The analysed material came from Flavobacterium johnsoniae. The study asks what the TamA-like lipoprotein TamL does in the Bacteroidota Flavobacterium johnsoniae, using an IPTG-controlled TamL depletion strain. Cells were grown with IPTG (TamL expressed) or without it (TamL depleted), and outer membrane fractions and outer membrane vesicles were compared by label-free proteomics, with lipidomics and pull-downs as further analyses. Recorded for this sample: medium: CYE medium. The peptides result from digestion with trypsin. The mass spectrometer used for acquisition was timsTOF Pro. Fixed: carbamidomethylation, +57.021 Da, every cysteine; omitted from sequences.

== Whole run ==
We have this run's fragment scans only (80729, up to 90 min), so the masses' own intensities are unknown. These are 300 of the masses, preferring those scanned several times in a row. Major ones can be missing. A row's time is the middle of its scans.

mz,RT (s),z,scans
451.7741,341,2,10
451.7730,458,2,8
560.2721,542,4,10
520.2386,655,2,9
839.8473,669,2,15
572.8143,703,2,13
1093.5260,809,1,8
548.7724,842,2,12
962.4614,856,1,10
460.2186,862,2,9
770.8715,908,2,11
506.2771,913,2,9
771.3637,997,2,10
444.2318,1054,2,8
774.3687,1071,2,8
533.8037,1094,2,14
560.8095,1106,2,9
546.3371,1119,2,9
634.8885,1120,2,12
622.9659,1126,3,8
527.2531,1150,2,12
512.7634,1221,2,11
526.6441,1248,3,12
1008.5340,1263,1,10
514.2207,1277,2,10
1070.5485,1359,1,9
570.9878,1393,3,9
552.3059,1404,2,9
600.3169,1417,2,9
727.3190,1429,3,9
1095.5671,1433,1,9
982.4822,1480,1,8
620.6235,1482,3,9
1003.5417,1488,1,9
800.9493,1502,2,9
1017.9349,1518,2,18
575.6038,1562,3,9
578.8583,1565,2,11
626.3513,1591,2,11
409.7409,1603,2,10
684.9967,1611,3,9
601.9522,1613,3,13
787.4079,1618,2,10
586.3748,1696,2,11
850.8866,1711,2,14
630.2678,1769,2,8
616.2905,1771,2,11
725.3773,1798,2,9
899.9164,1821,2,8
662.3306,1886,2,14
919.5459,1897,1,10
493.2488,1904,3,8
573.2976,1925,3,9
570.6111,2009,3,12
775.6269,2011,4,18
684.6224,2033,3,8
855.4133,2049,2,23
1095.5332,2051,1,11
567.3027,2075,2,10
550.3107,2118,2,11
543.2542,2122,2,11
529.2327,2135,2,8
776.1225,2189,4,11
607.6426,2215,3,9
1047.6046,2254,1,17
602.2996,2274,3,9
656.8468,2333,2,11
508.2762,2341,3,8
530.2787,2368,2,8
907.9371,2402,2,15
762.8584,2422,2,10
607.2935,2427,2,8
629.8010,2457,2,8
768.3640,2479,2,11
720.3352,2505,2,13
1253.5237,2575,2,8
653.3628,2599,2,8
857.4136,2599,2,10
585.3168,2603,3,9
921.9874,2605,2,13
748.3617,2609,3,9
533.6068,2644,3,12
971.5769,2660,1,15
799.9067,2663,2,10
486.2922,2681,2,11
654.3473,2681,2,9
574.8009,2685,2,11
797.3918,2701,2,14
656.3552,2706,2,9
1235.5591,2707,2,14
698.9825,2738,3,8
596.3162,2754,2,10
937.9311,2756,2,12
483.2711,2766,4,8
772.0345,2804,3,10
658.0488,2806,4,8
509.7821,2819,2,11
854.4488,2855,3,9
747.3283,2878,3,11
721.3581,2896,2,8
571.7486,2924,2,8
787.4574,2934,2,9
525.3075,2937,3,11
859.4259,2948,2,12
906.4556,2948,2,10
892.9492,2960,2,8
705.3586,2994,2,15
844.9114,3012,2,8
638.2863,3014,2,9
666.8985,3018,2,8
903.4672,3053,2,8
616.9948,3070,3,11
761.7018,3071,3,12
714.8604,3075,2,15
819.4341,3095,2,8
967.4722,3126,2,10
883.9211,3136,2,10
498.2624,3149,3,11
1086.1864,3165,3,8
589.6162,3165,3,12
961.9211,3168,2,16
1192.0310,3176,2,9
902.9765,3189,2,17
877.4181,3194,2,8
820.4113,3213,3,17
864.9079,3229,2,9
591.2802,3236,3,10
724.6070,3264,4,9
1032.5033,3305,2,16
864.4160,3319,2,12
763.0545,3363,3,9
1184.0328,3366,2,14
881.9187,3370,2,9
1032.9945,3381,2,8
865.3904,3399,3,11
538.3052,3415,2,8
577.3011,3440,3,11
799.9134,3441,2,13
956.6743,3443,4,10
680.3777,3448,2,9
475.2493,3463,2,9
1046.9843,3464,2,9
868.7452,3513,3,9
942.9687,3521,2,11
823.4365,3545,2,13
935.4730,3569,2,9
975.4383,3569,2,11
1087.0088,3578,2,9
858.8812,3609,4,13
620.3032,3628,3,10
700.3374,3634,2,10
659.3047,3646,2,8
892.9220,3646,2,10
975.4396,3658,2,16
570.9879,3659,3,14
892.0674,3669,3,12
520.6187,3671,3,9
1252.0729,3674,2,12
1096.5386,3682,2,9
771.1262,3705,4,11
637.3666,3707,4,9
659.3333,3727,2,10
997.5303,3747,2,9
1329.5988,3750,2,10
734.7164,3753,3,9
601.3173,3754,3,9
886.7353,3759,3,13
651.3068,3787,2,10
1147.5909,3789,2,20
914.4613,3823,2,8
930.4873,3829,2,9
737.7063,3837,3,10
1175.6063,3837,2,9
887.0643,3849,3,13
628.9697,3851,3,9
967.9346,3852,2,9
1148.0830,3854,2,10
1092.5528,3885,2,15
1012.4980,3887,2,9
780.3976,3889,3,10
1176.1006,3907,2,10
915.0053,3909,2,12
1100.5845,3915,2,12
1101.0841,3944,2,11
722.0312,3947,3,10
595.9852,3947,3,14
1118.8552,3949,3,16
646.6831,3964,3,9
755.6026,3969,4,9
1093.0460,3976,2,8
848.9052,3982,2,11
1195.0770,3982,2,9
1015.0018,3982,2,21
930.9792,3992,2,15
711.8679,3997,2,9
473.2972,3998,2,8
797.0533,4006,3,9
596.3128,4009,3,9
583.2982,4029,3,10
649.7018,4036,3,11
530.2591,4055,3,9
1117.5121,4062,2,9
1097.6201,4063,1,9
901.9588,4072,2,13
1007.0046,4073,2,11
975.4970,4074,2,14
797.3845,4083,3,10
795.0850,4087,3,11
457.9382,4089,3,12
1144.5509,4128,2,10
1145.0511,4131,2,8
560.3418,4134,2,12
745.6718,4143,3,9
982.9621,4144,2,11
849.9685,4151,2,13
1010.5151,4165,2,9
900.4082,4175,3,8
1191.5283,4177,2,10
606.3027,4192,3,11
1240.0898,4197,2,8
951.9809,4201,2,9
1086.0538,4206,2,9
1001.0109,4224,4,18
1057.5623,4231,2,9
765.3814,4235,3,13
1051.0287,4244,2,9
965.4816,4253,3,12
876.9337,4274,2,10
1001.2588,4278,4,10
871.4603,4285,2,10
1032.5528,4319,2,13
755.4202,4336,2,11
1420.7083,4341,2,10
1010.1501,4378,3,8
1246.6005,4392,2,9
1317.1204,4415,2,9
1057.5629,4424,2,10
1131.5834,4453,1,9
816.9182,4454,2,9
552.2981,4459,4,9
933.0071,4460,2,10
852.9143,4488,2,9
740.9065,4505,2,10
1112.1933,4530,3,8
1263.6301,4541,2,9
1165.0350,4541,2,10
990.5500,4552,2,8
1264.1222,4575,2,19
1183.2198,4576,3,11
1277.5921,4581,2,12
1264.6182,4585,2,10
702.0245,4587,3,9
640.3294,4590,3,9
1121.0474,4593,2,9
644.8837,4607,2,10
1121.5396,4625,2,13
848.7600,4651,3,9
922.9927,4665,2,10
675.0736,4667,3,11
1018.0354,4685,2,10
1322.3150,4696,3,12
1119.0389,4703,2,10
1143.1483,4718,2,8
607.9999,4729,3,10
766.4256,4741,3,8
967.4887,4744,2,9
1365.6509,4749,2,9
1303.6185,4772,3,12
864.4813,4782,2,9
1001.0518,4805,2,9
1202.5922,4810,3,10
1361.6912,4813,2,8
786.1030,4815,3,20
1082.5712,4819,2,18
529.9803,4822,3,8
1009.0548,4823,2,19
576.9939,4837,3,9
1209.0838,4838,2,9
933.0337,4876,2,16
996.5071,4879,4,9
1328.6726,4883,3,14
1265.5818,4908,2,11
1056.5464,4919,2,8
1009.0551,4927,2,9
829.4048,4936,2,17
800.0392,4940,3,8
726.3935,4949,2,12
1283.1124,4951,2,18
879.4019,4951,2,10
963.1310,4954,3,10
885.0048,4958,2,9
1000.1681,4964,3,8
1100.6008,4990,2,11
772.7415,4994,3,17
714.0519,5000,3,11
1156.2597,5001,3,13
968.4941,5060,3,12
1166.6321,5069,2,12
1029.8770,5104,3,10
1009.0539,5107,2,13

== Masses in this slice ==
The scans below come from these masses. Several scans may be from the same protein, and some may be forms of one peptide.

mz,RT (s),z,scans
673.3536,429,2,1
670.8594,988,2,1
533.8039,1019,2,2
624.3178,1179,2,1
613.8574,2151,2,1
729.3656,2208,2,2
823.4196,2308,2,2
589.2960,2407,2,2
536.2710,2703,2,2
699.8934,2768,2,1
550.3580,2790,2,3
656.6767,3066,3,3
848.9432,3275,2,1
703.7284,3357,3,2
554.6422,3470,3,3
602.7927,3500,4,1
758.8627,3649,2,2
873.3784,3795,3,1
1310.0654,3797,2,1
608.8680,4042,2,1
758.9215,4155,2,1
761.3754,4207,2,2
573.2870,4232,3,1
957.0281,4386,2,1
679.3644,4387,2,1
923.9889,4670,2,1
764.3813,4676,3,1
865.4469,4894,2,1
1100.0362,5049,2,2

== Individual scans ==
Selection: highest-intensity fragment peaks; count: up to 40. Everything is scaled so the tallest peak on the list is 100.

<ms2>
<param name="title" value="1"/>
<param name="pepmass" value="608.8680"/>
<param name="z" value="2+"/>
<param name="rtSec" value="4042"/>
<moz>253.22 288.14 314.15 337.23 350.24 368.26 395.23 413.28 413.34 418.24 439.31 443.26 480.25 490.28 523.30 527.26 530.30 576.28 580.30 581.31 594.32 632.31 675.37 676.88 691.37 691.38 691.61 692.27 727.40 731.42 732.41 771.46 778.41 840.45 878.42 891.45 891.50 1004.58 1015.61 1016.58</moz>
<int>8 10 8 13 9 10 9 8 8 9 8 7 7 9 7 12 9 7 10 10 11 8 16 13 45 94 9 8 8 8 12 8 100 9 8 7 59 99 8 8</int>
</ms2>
Leading candidate: IVLLSPAQTFK
P(correct): 99%
Protein: Peptidase family S33 (Fjoh_2171, A5FHX2)
Fragment matches: 778.41 (y7), 1004.58 (y9), 691.38 (y6), 891.50 (y8), 594.32 (y5), 395.23 (y3), 413.28 (internal-VLLS), 523.30 (y4)

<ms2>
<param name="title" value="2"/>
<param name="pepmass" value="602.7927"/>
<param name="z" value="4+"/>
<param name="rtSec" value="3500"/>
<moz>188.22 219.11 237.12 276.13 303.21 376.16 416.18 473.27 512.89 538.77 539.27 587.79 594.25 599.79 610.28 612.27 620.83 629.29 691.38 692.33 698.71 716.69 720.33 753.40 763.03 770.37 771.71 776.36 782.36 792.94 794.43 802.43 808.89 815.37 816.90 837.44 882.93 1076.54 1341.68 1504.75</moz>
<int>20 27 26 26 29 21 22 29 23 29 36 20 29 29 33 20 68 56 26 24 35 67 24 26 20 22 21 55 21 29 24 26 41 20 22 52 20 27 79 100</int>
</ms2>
Leading candidate: SSKPDNFQYTFQQFAENTKK
P(correct): 90%
Protein: Peptidase family S33-like protein (Fjoh_2626, A5FGM2)
Fragment matches: 1504.75 (y12), 1341.68 (y11), 620.83 (y10++), 629.29 (b6), 776.36 (b7), 837.44 (y7), 539.27 (y9-NH3++ 13C), 473.27 (y4-NH3), 538.77 (y9-NH3++), 1076.54 (y9-NH3), 276.13 (internal-FQ), 816.90 (y13++), 612.27 (b6-NH3)

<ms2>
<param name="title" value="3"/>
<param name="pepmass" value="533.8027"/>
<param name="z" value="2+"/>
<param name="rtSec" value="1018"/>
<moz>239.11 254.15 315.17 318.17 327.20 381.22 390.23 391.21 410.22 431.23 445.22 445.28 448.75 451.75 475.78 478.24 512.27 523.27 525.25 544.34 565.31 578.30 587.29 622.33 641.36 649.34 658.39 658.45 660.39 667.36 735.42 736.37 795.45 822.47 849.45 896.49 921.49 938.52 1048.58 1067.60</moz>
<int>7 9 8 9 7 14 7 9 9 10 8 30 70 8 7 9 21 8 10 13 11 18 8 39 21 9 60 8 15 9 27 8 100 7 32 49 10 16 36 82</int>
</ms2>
Leading candidate: GITHNVLNAK
P(correct): 99%
Protein: Protein translocase subunit SecA (secA, A5F9W6)
Fragment matches: 795.45 (y7), 448.75 (y8++), 658.39 (y6), 896.49 (y8), 622.33 (b6), 849.45 (b8), 445.28 (y4), 735.42 (b7), 641.36 (y6-NH3), 544.34 (y5), 254.15 (b3-H2O), 391.21 (b4-H2O), 451.75 (b9-H2O++), 523.27 (b5), 315.17 (y3-NH3), 327.20 (internal-NVL), 239.11 (internal-TH)

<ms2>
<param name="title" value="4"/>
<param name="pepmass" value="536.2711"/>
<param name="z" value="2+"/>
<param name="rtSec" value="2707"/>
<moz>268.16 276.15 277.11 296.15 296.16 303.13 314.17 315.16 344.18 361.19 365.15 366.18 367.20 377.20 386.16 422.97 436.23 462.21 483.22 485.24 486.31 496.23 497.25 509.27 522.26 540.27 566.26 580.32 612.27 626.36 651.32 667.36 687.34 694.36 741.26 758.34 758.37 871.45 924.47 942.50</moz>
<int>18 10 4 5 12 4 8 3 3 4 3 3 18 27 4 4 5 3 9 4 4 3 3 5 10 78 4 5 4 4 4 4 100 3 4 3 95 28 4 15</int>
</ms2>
Leading candidate: EALAFYTEK
P(correct): 99%
Protein: Protein translocase subunit SecA (secA, A5F9W6)
Fragment matches: 687.34 (y5), 758.37 (y6), 540.27 (y4), 871.45 (y7), 377.20 (y3), 367.20 (b4-H2O), 942.50 (y8), 296.16 (b3-H2O), 276.15 (y2), 522.26 (y4-H2O), 483.22 (internal-AFYT), 314.17 (b3), 436.23 (y7++), 924.47 (y8-H2O)

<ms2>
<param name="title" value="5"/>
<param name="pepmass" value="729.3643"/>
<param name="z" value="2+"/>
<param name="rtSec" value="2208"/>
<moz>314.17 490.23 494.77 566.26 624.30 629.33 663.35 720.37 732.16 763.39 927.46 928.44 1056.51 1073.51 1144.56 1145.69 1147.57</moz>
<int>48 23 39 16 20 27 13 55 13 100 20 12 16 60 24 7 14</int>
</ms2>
Relative to scan 4, the neutral mass is about 386.19 Da heavier. Recurring here: scan 4's b3. Moved by the same mass, divided by the ion's charge: that scan's y3 to 763.39 (y6 here), y5 to 1073.51 (y8 here), y6 to 1144.56 (y9 here), y7++ to 629.33 (y10++ here).
Leading candidate: EALAFYTEKTER
P(correct): 90%
Protein: Protein translocase subunit SecA (secA, A5F9W6)
Fragment matches: 763.39 (y6), 1073.51 (y8), 314.17 (b3), 629.33 (y10++), 1144.56 (y9)

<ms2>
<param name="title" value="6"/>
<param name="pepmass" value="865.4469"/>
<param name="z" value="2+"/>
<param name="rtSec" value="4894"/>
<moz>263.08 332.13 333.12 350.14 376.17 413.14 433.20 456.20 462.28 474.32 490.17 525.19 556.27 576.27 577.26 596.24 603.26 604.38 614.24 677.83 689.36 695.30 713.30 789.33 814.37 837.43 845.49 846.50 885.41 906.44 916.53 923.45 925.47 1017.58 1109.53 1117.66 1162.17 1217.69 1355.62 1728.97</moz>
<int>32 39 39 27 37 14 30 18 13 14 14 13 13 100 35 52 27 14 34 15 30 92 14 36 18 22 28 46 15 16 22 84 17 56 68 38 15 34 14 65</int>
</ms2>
Leading candidate: DSFYTVTAIEETILK
P(correct): 99%
Protein: Riboflavin synthase (SAMN05444388_111149, A0A1M6NVT4)
Fragment matches: 695.30 (b6-H2O), 1109.53 (b10-H2O), 1017.58 (y9), 596.24 (b5-H2O), 332.13 (b3-H2O), 614.24 (b5), 1217.69 (y11), 845.49 (y7), 350.14 (b3), 916.53 (y8), 814.37 (b7), 885.41 (b8), 713.30 (b6), 474.32 (y4)

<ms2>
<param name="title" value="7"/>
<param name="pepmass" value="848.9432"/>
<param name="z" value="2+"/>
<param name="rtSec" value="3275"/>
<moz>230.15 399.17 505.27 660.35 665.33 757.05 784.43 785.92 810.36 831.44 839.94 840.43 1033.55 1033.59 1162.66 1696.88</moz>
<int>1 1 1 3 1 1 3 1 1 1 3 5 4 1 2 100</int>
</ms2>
Leading candidate: EFSATKPYIVIDGEK
P(correct): 60%
Protein: Protein translocase subunit SecA (secA, A5F9W6), if the peptide is right
Fragment matches: 1696.88 (prec), 840.43 (prec-NH3++), 1033.55 (y9), 839.94 (prec-H2O++), 784.43 (y14++), 660.35 (y6)

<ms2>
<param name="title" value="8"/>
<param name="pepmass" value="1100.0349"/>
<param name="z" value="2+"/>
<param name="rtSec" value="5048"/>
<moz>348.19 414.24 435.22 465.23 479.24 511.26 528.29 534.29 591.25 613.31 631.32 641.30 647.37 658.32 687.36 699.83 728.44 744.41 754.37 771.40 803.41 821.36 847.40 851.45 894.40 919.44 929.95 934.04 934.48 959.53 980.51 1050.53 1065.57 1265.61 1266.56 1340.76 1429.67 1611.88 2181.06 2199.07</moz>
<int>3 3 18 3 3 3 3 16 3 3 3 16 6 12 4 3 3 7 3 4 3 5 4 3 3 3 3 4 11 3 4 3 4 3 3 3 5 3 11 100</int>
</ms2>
Leading candidate: LDIANMLYDTCELIVSNSK
P(correct): 90%
Protein: Protein translocase subunit SecA (secA, A5F9W6)
Fragment matches: 2199.07 (prec), 435.22 (y4), 641.30 (b6-NH3), 534.29 (y5), 658.32 (b6), 934.48 (b8), 647.37 (y6), 771.40 (b7), 1265.61 (y11), 348.19 (y3), 754.37 (b7-NH3)

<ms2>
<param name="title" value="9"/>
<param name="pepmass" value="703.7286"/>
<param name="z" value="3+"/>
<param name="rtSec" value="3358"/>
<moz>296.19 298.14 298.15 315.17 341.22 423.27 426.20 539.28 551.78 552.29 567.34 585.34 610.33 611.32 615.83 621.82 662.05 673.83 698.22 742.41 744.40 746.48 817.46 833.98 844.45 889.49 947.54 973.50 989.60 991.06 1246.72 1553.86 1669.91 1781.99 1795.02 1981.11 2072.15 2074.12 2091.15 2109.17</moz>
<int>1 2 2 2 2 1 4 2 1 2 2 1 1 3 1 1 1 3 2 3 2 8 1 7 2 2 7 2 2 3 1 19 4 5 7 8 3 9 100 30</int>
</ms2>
Leading candidate: QSVQLAVHEQKDPLLIYK
P(correct): 99%
Protein: Protein translocase subunit SecA (secA, A5F9W6)
Fragment matches: 2109.17 (prec), 1553.86 (y13), 746.48 (y6), 1981.11 (y17), 1795.02 (y15), 947.54 (y16++), 833.98 (y14++), 1781.99 (b16-H2O), 1669.91 (b15-NH3), 426.20 (b4-NH3), 991.06 (y17++), 673.83 (b12-NH3++), 298.14 (b3-NH3), 989.60 (y8), 552.29 (b10-NH3++), 315.17 (b3), 889.49 (y15-NH3++), 973.50 (b17-NH3++), 539.28 (b5-NH3), 341.22 (internal-VQL), 423.27 (y3), 1246.72 (y10), 615.83 (b11-H2O++), 551.78 (b10-H2O++)

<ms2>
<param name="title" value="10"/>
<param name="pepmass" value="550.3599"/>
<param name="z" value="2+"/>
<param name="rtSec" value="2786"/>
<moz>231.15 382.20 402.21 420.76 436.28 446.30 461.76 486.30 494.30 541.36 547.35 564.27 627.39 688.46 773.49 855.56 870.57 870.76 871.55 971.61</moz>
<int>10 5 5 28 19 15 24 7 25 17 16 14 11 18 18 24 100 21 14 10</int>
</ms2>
Leading candidate: KTPIITSVLK
P(correct): 99%
Protein: Murein L,D-transpeptidase YcbB/YkuD (SAMN05444388_101138, A0A1M5FW66)
Fragment matches: 870.57 (y8), 420.76 (b8++), 541.36 (prec-H2O++), 547.35 (y5), 446.30 (y4), 971.61 (y9), 486.30 (y9++)

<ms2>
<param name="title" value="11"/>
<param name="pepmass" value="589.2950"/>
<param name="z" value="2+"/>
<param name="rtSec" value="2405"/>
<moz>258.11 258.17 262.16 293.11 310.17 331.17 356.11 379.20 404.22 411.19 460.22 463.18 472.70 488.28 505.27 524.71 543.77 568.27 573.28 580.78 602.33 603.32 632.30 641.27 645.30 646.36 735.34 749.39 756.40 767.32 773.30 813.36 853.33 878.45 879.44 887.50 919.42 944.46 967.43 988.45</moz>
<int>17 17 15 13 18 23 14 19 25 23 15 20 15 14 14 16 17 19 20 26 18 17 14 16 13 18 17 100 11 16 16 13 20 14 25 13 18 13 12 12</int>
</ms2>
Leading candidate: GELEFNNINK
P(correct): 90%
Protein: Trimeric autotransporter adhesin (Fjoh_2050, A5FI90)
Fragment matches: 749.39 (y6), 580.78 (prec-NH3++), 411.19 (b4-H2O), 602.33 (y5), 488.28 (y4), 878.45 (y7)

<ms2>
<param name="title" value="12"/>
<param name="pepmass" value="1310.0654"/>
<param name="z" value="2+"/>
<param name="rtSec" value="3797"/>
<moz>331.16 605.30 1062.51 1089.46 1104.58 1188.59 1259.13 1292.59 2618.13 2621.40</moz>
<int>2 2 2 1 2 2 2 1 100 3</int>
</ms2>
Leading candidate: KSDEINDEGTNSMMSDFIAEQEK selected as M+1
P(correct): 55%
Protein: Starvation-inducible DNA-binding protein (SAMN05444388_102322, A0A1M5J1B0), if the peptide is right
Fragment matches: 2618.13 (prec), 331.16 (b3), 1089.46 (b10)

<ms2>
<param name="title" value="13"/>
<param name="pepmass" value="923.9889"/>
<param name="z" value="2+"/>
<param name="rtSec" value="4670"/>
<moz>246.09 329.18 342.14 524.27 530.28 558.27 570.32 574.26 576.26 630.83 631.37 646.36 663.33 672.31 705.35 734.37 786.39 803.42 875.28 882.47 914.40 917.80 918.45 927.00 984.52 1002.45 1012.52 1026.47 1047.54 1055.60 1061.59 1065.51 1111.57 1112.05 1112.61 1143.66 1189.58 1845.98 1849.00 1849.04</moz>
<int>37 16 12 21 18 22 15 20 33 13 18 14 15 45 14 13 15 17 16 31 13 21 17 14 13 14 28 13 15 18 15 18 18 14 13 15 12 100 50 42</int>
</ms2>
Leading candidate: GVGCIAFSPLAQGLLTDK
P(correct): 60%
Protein: L-glyceraldehyde 3-phosphate reductase (SAMN05444388_102538, A0A1M5JHH8), if the peptide is right
Fragment matches: 558.27 (b6), 1055.60 (y10), 530.28 (a6), 705.35 (b7)

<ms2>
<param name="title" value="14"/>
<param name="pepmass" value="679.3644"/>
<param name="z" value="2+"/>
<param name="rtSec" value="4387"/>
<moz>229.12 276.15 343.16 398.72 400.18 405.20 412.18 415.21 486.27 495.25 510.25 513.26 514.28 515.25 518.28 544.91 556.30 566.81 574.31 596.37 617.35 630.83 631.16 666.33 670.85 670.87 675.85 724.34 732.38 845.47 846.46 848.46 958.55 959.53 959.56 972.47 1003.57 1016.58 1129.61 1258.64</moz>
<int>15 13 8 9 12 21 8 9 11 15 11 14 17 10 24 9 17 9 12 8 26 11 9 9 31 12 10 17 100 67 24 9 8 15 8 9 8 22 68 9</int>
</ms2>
Leading candidate: VENGLLDVLEEK
P(correct): 99%
Protein: L-glyceraldehyde 3-phosphate reductase (SAMN05444388_102538, A0A1M5JHH8)
Fragment matches: 732.38 (y6), 1129.61 (y10), 845.47 (y7), 670.85 (prec-NH3++), 617.35 (y5), 518.28 (y4), 405.20 (y3), 556.30 (y10-H2O++), 724.34 (b7-NH3), 229.12 (b2), 495.25 (b5-H2O), 513.26 (b5), 276.15 (y2), 400.18 (b4), 1258.64 (y11), 343.16 (b3), 958.55 (y8)

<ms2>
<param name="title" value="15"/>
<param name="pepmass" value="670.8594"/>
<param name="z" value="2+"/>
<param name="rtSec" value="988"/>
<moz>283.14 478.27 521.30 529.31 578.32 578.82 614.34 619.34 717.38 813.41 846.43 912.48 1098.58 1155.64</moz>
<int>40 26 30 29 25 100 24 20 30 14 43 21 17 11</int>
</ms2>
Leading candidate: NAPVLETSREPK
P(correct): 90%
Protein: Uncharacterized protein (Fjoh_0587, A5FMF0)
Fragment matches: 846.43 (y7), 283.14 (b3), 717.38 (y6), 529.31 (y4), 478.27 (b5-NH3), 578.32 (y10++), 1155.64 (y10)

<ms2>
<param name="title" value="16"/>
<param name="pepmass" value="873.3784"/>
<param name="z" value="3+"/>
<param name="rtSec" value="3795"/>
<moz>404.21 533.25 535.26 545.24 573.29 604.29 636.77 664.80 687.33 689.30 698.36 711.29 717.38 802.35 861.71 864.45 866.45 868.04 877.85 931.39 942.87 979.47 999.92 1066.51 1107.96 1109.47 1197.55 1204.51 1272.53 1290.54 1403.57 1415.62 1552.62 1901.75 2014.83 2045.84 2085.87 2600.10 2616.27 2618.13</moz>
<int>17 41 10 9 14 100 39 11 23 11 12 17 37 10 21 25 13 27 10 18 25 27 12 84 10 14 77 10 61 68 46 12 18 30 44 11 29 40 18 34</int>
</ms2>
Leading candidate: KSDEINDEGTNSMMSDFIAEQEK
P(correct): 99%
Protein: Starvation-inducible DNA-binding protein (SAMN05444388_102322, A0A1M5J1B0)
Fragment matches: 604.29 (y5), 1066.51 (y9), 1197.55 (y10), 1290.54 (b12), 1272.53 (b12-H2O), 1403.57 (b13-H2O), 2014.83 (b18), 533.25 (y4), 636.77 (b12-H2O++), 717.38 (y6), 2618.13 (prec), 1901.75 (b17), 2085.87 (b19), 979.47 (y8), 864.45 (y7), 942.87 (b17-NH3++), 687.33 (b6), 931.39 (b8), 1552.62 (b14), 711.29 (b13++), 404.21 (y3), 573.29 (b5), 1415.62 (y12), 2045.84 (y18), 664.80 (y11++), 802.35 (b7), 877.85 (b16++), 1107.96 (b20++), 545.24 (b10++)

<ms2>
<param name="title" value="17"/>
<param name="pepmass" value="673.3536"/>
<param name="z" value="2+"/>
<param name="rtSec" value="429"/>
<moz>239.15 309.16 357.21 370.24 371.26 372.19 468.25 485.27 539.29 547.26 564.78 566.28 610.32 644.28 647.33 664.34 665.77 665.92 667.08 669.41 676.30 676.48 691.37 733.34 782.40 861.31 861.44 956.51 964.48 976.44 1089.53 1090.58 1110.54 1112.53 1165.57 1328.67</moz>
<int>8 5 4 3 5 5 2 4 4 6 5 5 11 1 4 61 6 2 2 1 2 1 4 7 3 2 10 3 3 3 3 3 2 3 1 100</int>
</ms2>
Leading candidate: QKLDKDAEAEAK
P(correct): 99%
Protein: Protein translocase subunit SecA (secA, A5F9W6)
Fragment matches: 664.34 (prec-H2O++), 861.44 (y8), 239.15 (b2-H2O), 733.34 (y7), 547.26 (y5), 564.78 (b10++), 485.27 (b4), 357.21 (internal-KLD), 782.40 (b7-NH3), 976.44 (y9), 370.24 (b3), 1089.53 (y10), 468.25 (b4-NH3), 1110.54 (b10-H2O)

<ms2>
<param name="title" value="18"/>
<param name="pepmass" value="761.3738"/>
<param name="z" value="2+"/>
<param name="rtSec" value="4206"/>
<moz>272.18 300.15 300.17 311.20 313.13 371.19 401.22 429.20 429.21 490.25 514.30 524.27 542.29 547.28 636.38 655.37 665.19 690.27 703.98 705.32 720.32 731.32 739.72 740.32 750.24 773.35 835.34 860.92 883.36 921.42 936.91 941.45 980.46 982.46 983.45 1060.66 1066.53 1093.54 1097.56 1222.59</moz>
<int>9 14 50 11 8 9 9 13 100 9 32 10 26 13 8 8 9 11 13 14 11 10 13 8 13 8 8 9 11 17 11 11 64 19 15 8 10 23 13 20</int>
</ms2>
Leading candidate: LWEIPYTEEDVK
P(correct): 90%
Protein: Peptidase family S33 (Fjoh_2171, A5FHX2)
Fragment matches: 429.21 (b3), 980.46 (y8), 300.17 (b2), 514.30 (a4), 542.29 (b4), 1093.54 (y9), 1222.59 (y10), 547.28 (y9++), 272.18 (a2), 401.22 (a3), 490.25 (y4)

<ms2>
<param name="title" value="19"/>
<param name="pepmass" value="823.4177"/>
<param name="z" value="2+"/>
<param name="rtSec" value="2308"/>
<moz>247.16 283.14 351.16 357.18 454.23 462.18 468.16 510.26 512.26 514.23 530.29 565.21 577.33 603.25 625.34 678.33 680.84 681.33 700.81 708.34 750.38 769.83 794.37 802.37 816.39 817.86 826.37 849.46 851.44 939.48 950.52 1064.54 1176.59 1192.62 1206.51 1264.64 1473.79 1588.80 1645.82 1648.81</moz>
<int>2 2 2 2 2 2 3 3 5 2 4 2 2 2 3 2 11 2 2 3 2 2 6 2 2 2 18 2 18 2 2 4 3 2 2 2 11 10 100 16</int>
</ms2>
Leading candidate: GDLPAQNVPEIHEAR
P(correct): 99%
Protein: Protein translocase subunit SecA (secA, A5F9W6)
Fragment matches: 851.44 (y7), 680.84 (y12++), 1473.79 (y13), 1588.80 (y14), 512.26 (y4), 1064.54 (y9), 625.34 (y5), 454.23 (b5), 1192.62 (y10), 950.52 (y8), 357.18 (y3-H2O), 678.33 (b7-H2O)

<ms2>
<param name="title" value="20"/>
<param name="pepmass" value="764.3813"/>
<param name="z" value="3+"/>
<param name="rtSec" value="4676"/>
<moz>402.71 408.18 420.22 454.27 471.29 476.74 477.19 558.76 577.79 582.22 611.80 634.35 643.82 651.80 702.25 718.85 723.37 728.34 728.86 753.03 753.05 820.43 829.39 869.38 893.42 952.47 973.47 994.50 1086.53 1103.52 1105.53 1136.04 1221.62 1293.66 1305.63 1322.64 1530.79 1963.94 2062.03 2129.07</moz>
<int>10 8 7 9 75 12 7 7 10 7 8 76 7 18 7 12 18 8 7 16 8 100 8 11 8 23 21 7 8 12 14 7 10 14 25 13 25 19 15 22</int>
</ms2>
Leading candidate: DLVLLHGMDASSTMWYPNIK
P(correct): 90%
Protein: Peptidase family S33 (Fjoh_2171, A5FHX2)
Fragment matches: 820.43 (y6), 634.35 (y5), 471.29 (y4), 973.47 (y17-H2O++), 1963.94 (y17), 1322.64 (b13-H2O), 869.38 (y15++), 454.27 (y4-NH3), 829.39 (b15++), 994.50 (b9)

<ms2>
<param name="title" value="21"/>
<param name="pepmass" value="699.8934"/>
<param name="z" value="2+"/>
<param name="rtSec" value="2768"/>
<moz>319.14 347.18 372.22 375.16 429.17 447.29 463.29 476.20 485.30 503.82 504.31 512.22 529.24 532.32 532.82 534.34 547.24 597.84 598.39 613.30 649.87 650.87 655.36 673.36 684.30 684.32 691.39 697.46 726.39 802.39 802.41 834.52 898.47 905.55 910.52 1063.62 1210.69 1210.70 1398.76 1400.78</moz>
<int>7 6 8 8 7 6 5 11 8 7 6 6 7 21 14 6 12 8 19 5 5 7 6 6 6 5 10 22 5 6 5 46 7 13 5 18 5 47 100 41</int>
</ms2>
Leading candidate: TSFGTAHVIIAGPK
P(correct): 99%
Protein: Peptidase family S33 (Fjoh_2171, A5FHX2)
Fragment matches: 1210.70 (y12), 834.52 (y8), 697.46 (y7), 532.32 (y11++), 598.39 (y6), 1063.62 (y11), 905.55 (y9), 476.20 (b5-H2O), 485.30 (y5), 372.22 (y4), 684.30 (b7-H2O)

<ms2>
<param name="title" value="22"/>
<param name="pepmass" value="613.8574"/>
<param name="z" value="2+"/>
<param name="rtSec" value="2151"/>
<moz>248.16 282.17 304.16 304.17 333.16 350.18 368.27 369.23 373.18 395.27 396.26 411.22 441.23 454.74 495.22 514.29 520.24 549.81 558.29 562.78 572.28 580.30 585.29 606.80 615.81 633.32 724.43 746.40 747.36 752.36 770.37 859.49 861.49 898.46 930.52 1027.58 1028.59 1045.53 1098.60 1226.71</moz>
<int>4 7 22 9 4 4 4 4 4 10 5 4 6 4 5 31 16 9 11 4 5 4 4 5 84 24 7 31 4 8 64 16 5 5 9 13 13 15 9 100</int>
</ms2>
Leading candidate: KAPAIILTDER
P(correct): 99%
Protein: Murein L,D-transpeptidase YcbB/YkuD (SAMN05444388_101138, A0A1M5FW66)
Fragment matches: 1226.71 (prec), 746.40 (y6), 514.29 (y9++), 633.32 (y5), 304.16 (y2), 859.49 (y7), 520.24 (y4), 1028.59 (y9 13C), 1027.58 (y9), 395.27 (internal-PAII), 1098.60 (y10), 549.81 (y10++), 930.52 (y8)

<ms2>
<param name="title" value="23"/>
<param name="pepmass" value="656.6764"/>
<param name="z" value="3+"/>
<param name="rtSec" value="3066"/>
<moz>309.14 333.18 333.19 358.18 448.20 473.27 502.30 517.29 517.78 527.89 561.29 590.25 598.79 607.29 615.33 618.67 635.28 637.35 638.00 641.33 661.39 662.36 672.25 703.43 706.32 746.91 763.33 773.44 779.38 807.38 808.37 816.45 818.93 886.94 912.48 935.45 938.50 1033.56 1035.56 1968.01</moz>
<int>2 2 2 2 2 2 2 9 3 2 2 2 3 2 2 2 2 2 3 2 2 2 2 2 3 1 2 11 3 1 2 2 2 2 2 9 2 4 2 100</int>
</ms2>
Leading candidate: DREFSATKPYIVIDGEK
P(correct): 99%
Protein: Protein translocase subunit SecA (secA, A5F9W6)
Fragment matches: 1968.01 (prec), 773.44 (y7), 935.45 (b8), 517.29 (y9++), 1033.56 (y9), 706.32 (b6), 561.29 (y5), 333.18 (y3), 309.14 (b5-H2O++), 635.28 (b5), 502.30 (internal-KPYI), 448.20 (y4), 807.38 (b7)

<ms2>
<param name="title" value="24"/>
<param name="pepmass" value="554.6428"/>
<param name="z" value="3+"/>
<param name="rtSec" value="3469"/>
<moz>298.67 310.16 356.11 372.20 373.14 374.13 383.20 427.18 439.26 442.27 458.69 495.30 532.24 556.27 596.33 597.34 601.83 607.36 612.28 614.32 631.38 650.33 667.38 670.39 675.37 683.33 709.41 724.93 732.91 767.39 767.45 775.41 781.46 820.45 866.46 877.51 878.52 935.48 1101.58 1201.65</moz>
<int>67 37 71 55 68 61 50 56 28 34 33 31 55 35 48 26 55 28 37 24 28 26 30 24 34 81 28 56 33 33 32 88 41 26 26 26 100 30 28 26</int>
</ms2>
Leading candidate: LSIQEDVPAITGYKK
P(correct): 90%
Protein: Uncharacterized protein (SAMN05444388_101867, A0A1M5HHU3)
Fragment matches: 298.67 (y5++), 601.83 (y11-H2O++), 442.27 (b4), 767.39 (b7-H2O), 495.30 (y4), 935.48 (b9-H2O), 439.26 (y8++), 709.41 (y6), 877.51 (y8)

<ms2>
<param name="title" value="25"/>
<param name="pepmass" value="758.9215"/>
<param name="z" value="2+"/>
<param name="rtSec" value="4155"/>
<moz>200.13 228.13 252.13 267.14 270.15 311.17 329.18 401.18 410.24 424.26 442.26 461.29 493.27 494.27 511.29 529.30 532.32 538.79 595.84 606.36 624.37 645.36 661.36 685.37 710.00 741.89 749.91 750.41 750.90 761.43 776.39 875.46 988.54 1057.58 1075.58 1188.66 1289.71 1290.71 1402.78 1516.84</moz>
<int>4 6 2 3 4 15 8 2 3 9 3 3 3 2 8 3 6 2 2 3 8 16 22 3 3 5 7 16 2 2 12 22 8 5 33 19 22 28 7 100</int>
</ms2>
Leading candidate: NITLSIVDEAWKK
P(correct): 99%
Protein: Protein translocase subunit SecA (secA, A5F9W6)
Fragment matches: 1516.84 (prec), 1075.58 (y9), 1290.71 (y11 13C), 1289.71 (y11), 661.36 (y5), 875.46 (y7), 1188.66 (y10), 750.41 (prec-NH3++), 645.36 (y11++), 311.17 (b3-H2O), 776.39 (y6), 424.26 (b4-H2O), 511.29 (b5-H2O), 329.18 (b3), 624.37 (b6-H2O), 988.54 (y8), 1402.78 (y12), 749.91 (prec-H2O++), 532.32 (y4), 228.13 (b2), 1057.58 (y9-H2O), 529.30 (b5), 442.26 (b4), 461.29 (y3)

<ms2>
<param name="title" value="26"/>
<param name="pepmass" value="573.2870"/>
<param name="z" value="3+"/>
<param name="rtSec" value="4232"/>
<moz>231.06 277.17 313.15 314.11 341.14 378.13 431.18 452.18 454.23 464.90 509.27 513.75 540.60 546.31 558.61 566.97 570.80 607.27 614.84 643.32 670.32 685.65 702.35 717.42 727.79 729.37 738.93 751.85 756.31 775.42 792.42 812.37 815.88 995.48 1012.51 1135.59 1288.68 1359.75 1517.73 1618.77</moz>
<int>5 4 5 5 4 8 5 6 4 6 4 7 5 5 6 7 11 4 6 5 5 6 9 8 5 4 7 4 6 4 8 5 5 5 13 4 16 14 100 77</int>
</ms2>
Leading candidate: VTN[Deamidated]DFKGYEFDLIR
P(correct): 55%
Protein: Protein translocase subunit SecA (secA, A5F9W6), if the peptide is right
Fragment matches: 1517.73 (y12), 1618.77 (y13), 1012.51 (y8), 570.80 (y9++), 378.13 (internal-N[Deamidated]DF), 792.42 (y6), 431.18 (b4), 995.48 (y8-NH3)

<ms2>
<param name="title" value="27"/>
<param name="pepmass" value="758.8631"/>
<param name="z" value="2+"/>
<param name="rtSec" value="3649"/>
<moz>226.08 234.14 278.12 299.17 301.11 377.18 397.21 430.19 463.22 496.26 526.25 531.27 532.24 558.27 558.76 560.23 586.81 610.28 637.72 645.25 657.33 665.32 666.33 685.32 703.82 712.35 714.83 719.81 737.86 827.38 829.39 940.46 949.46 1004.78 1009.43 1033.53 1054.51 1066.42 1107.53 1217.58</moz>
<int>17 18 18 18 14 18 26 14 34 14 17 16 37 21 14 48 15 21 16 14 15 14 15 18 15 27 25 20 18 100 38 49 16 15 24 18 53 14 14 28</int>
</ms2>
Leading candidate: ADIYNLDSDLYSK
P(correct): 99%
Protein: Murein L,D-transpeptidase YcbB/YkuD (SAMN05444388_101138, A0A1M5FW66)
Fragment matches: 827.38 (y7), 1054.51 (y9), 940.46 (y8), 560.23 (b5-NH3), 463.22 (b4), 1217.58 (y10), 712.35 (y6), 397.21 (y3), 714.83 (y12-NH3++), 234.14 (y2), 278.12 (internal-YN), 657.33 (y11-NH3++)

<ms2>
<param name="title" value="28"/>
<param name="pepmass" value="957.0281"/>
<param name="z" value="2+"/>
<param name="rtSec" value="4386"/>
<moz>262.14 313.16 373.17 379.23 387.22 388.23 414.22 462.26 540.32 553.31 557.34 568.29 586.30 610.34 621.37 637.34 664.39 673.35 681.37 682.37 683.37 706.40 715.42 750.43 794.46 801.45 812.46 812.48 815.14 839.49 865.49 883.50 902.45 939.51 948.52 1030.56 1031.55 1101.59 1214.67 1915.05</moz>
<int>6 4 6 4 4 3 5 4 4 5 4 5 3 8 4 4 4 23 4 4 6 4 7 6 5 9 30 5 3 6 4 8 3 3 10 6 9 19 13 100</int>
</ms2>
Leading candidate: GGWIATLLATQKPNSIDK
P(correct): 99%
Protein: Peptidase family S33 (Fjoh_2171, A5FHX2)
Fragment matches: 812.46 (b8), 673.35 (y6), 1101.59 (y10), 1214.67 (y11), 948.52 (prec-NH3++), 801.45 (y7), 883.50 (b9), 1030.56 (y9), 750.43 (y14++), 262.14 (y2), 794.46 (b8-H2O), 414.22 (b4), 568.29 (b6-H2O), 681.37 (b7-H2O), 865.49 (b9-H2O), 706.40 (y13-NH3++), 462.26 (y4), 664.39 (y12++), 586.30 (b6)

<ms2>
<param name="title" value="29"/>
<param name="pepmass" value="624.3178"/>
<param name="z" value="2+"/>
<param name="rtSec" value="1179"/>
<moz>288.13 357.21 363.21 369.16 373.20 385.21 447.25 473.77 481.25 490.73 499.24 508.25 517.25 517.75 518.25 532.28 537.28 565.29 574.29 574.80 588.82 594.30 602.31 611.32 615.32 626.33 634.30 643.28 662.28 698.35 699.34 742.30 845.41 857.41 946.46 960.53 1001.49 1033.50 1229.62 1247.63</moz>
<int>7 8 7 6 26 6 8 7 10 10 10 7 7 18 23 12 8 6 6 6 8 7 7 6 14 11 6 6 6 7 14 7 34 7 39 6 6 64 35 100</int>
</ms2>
Leading candidate: TLSTFSTHPEK
P(correct): 99%
Protein: Peptidase family S33 (Fjoh_2171, A5FHX2)
Fragment matches: 1247.63 (prec), 1033.50 (y9), 946.46 (y8), 845.41 (y7), 373.20 (y3), 615.32 (prec-H2O++), 532.28 (b5-H2O), 698.35 (y6), 508.25 (y9-H2O++), 517.25 (y9++), 594.30 (y5-NH3), 857.41 (b8-H2O), 385.21 (b4-H2O), 611.32 (y5)

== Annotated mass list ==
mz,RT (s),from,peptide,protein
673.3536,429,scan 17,QKLDKDAEAEAK,secA
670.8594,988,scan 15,NAPVLETSREPK,Uncharacterized protein (A5FMF0)
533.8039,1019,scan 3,GITHNVLNAK,secA
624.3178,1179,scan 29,TLSTFSTHPEK,Peptidase family S33 (A5FHX2)
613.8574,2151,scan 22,KAPAIILTDER,"Murein L,D-transpeptidase YcbB/YkuD (A0A1M5FW66)"
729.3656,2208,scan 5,EALAFYTEKTER,secA
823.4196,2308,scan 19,GDLPAQNVPEIHEAR,secA
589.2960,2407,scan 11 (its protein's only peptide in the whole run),GELEFNNINK,Trimeric autotransporter adhesin (A5FI90) (rests on one peptide)
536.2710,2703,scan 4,EALAFYTEK,secA
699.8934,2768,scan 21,TSFGTAHVIIAGPK,Peptidase family S33 (A5FHX2)
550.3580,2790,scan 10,KTPIITSVLK,"Murein L,D-transpeptidase YcbB/YkuD (A0A1M5FW66)"
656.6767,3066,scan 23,DREFSATKPYIVIDGEK,secA
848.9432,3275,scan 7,EFSATKPYIVIDGEK (uncertain),"secA, if the peptide is right"
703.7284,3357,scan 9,QSVQLAVHEQKDPLLIYK,secA
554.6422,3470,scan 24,LSIQEDVPAITGYKK,Uncharacterized protein (A0A1M5HHU3)
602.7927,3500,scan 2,SSKPDNFQYTFQQFAENTKK,Peptidase family S33-like protein (A5FGM2)
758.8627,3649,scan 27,ADIYNLDSDLYSK,"Murein L,D-transpeptidase YcbB/YkuD (A0A1M5FW66)"
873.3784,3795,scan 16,KSDEINDEGTNSMMSDFIAEQEK,Starvation-inducible DNA-binding protein (A0A1M5J1B0)
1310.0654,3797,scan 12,KSDEINDEGTNSMMSDFIAEQEK selected as M+1 (uncertain),"Starvation-inducible DNA-binding protein (A0A1M5J1B0), if the peptide is right"
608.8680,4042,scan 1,IVLLSPAQTFK,Peptidase family S33 (A5FHX2)
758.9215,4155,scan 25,NITLSIVDEAWKK,secA
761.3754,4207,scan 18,LWEIPYTEEDVK,Peptidase family S33 (A5FHX2)
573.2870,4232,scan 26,VTN[Deamidated]DFKGYEFDLIR (uncertain),"secA, if the peptide is right"
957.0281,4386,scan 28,GGWIATLLATQKPNSIDK,Peptidase family S33 (A5FHX2)
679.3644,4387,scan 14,VENGLLDVLEEK,L-glyceraldehyde 3-phosphate reductase (A0A1M5JHH8)
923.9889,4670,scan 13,GVGCIAFSPLAQGLLTDK (uncertain),"L-glyceraldehyde 3-phosphate reductase (A0A1M5JHH8), if the peptide is right"
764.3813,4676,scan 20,DLVLLHGMDASSTMWYPNIK,Peptidase family S33 (A5FHX2)
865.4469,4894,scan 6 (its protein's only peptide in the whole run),DSFYTVTAIEETILK,Riboflavin synthase (A0A1M6NVT4) (rests on one peptide)
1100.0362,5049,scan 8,LDIANMLYDTCELIVSNSK,secA

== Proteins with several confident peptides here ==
- Scans 1, 18, 20, 21, 28 and 29: 6 peptides of Peptidase family S33 (Fjoh_2171, A5FHX2). These scans cover residues 49-74, 78-97, 153-181 and 207-217 of its 312 residues.
- Scans 3, 4, 5, 8, 9, 17, 19, 23 and 25: 9 peptides of Protein translocase subunit SecA (secA, A5F9W6). These scans cover residues 137-153, 462-473, 653-662, 825-843, 885-896, 954-966, 976-993 and 1018-1032 of its 1114 residues. Scans 7 and 26 may belong here too.
- Scans 10, 22 and 27: 3 peptides of Murein L,D-transpeptidase YcbB/YkuD (SAMN05444388_101138, A0A1M5FW66). These scans cover residues 29-39, 334-343 and 511-523 of its 526 residues.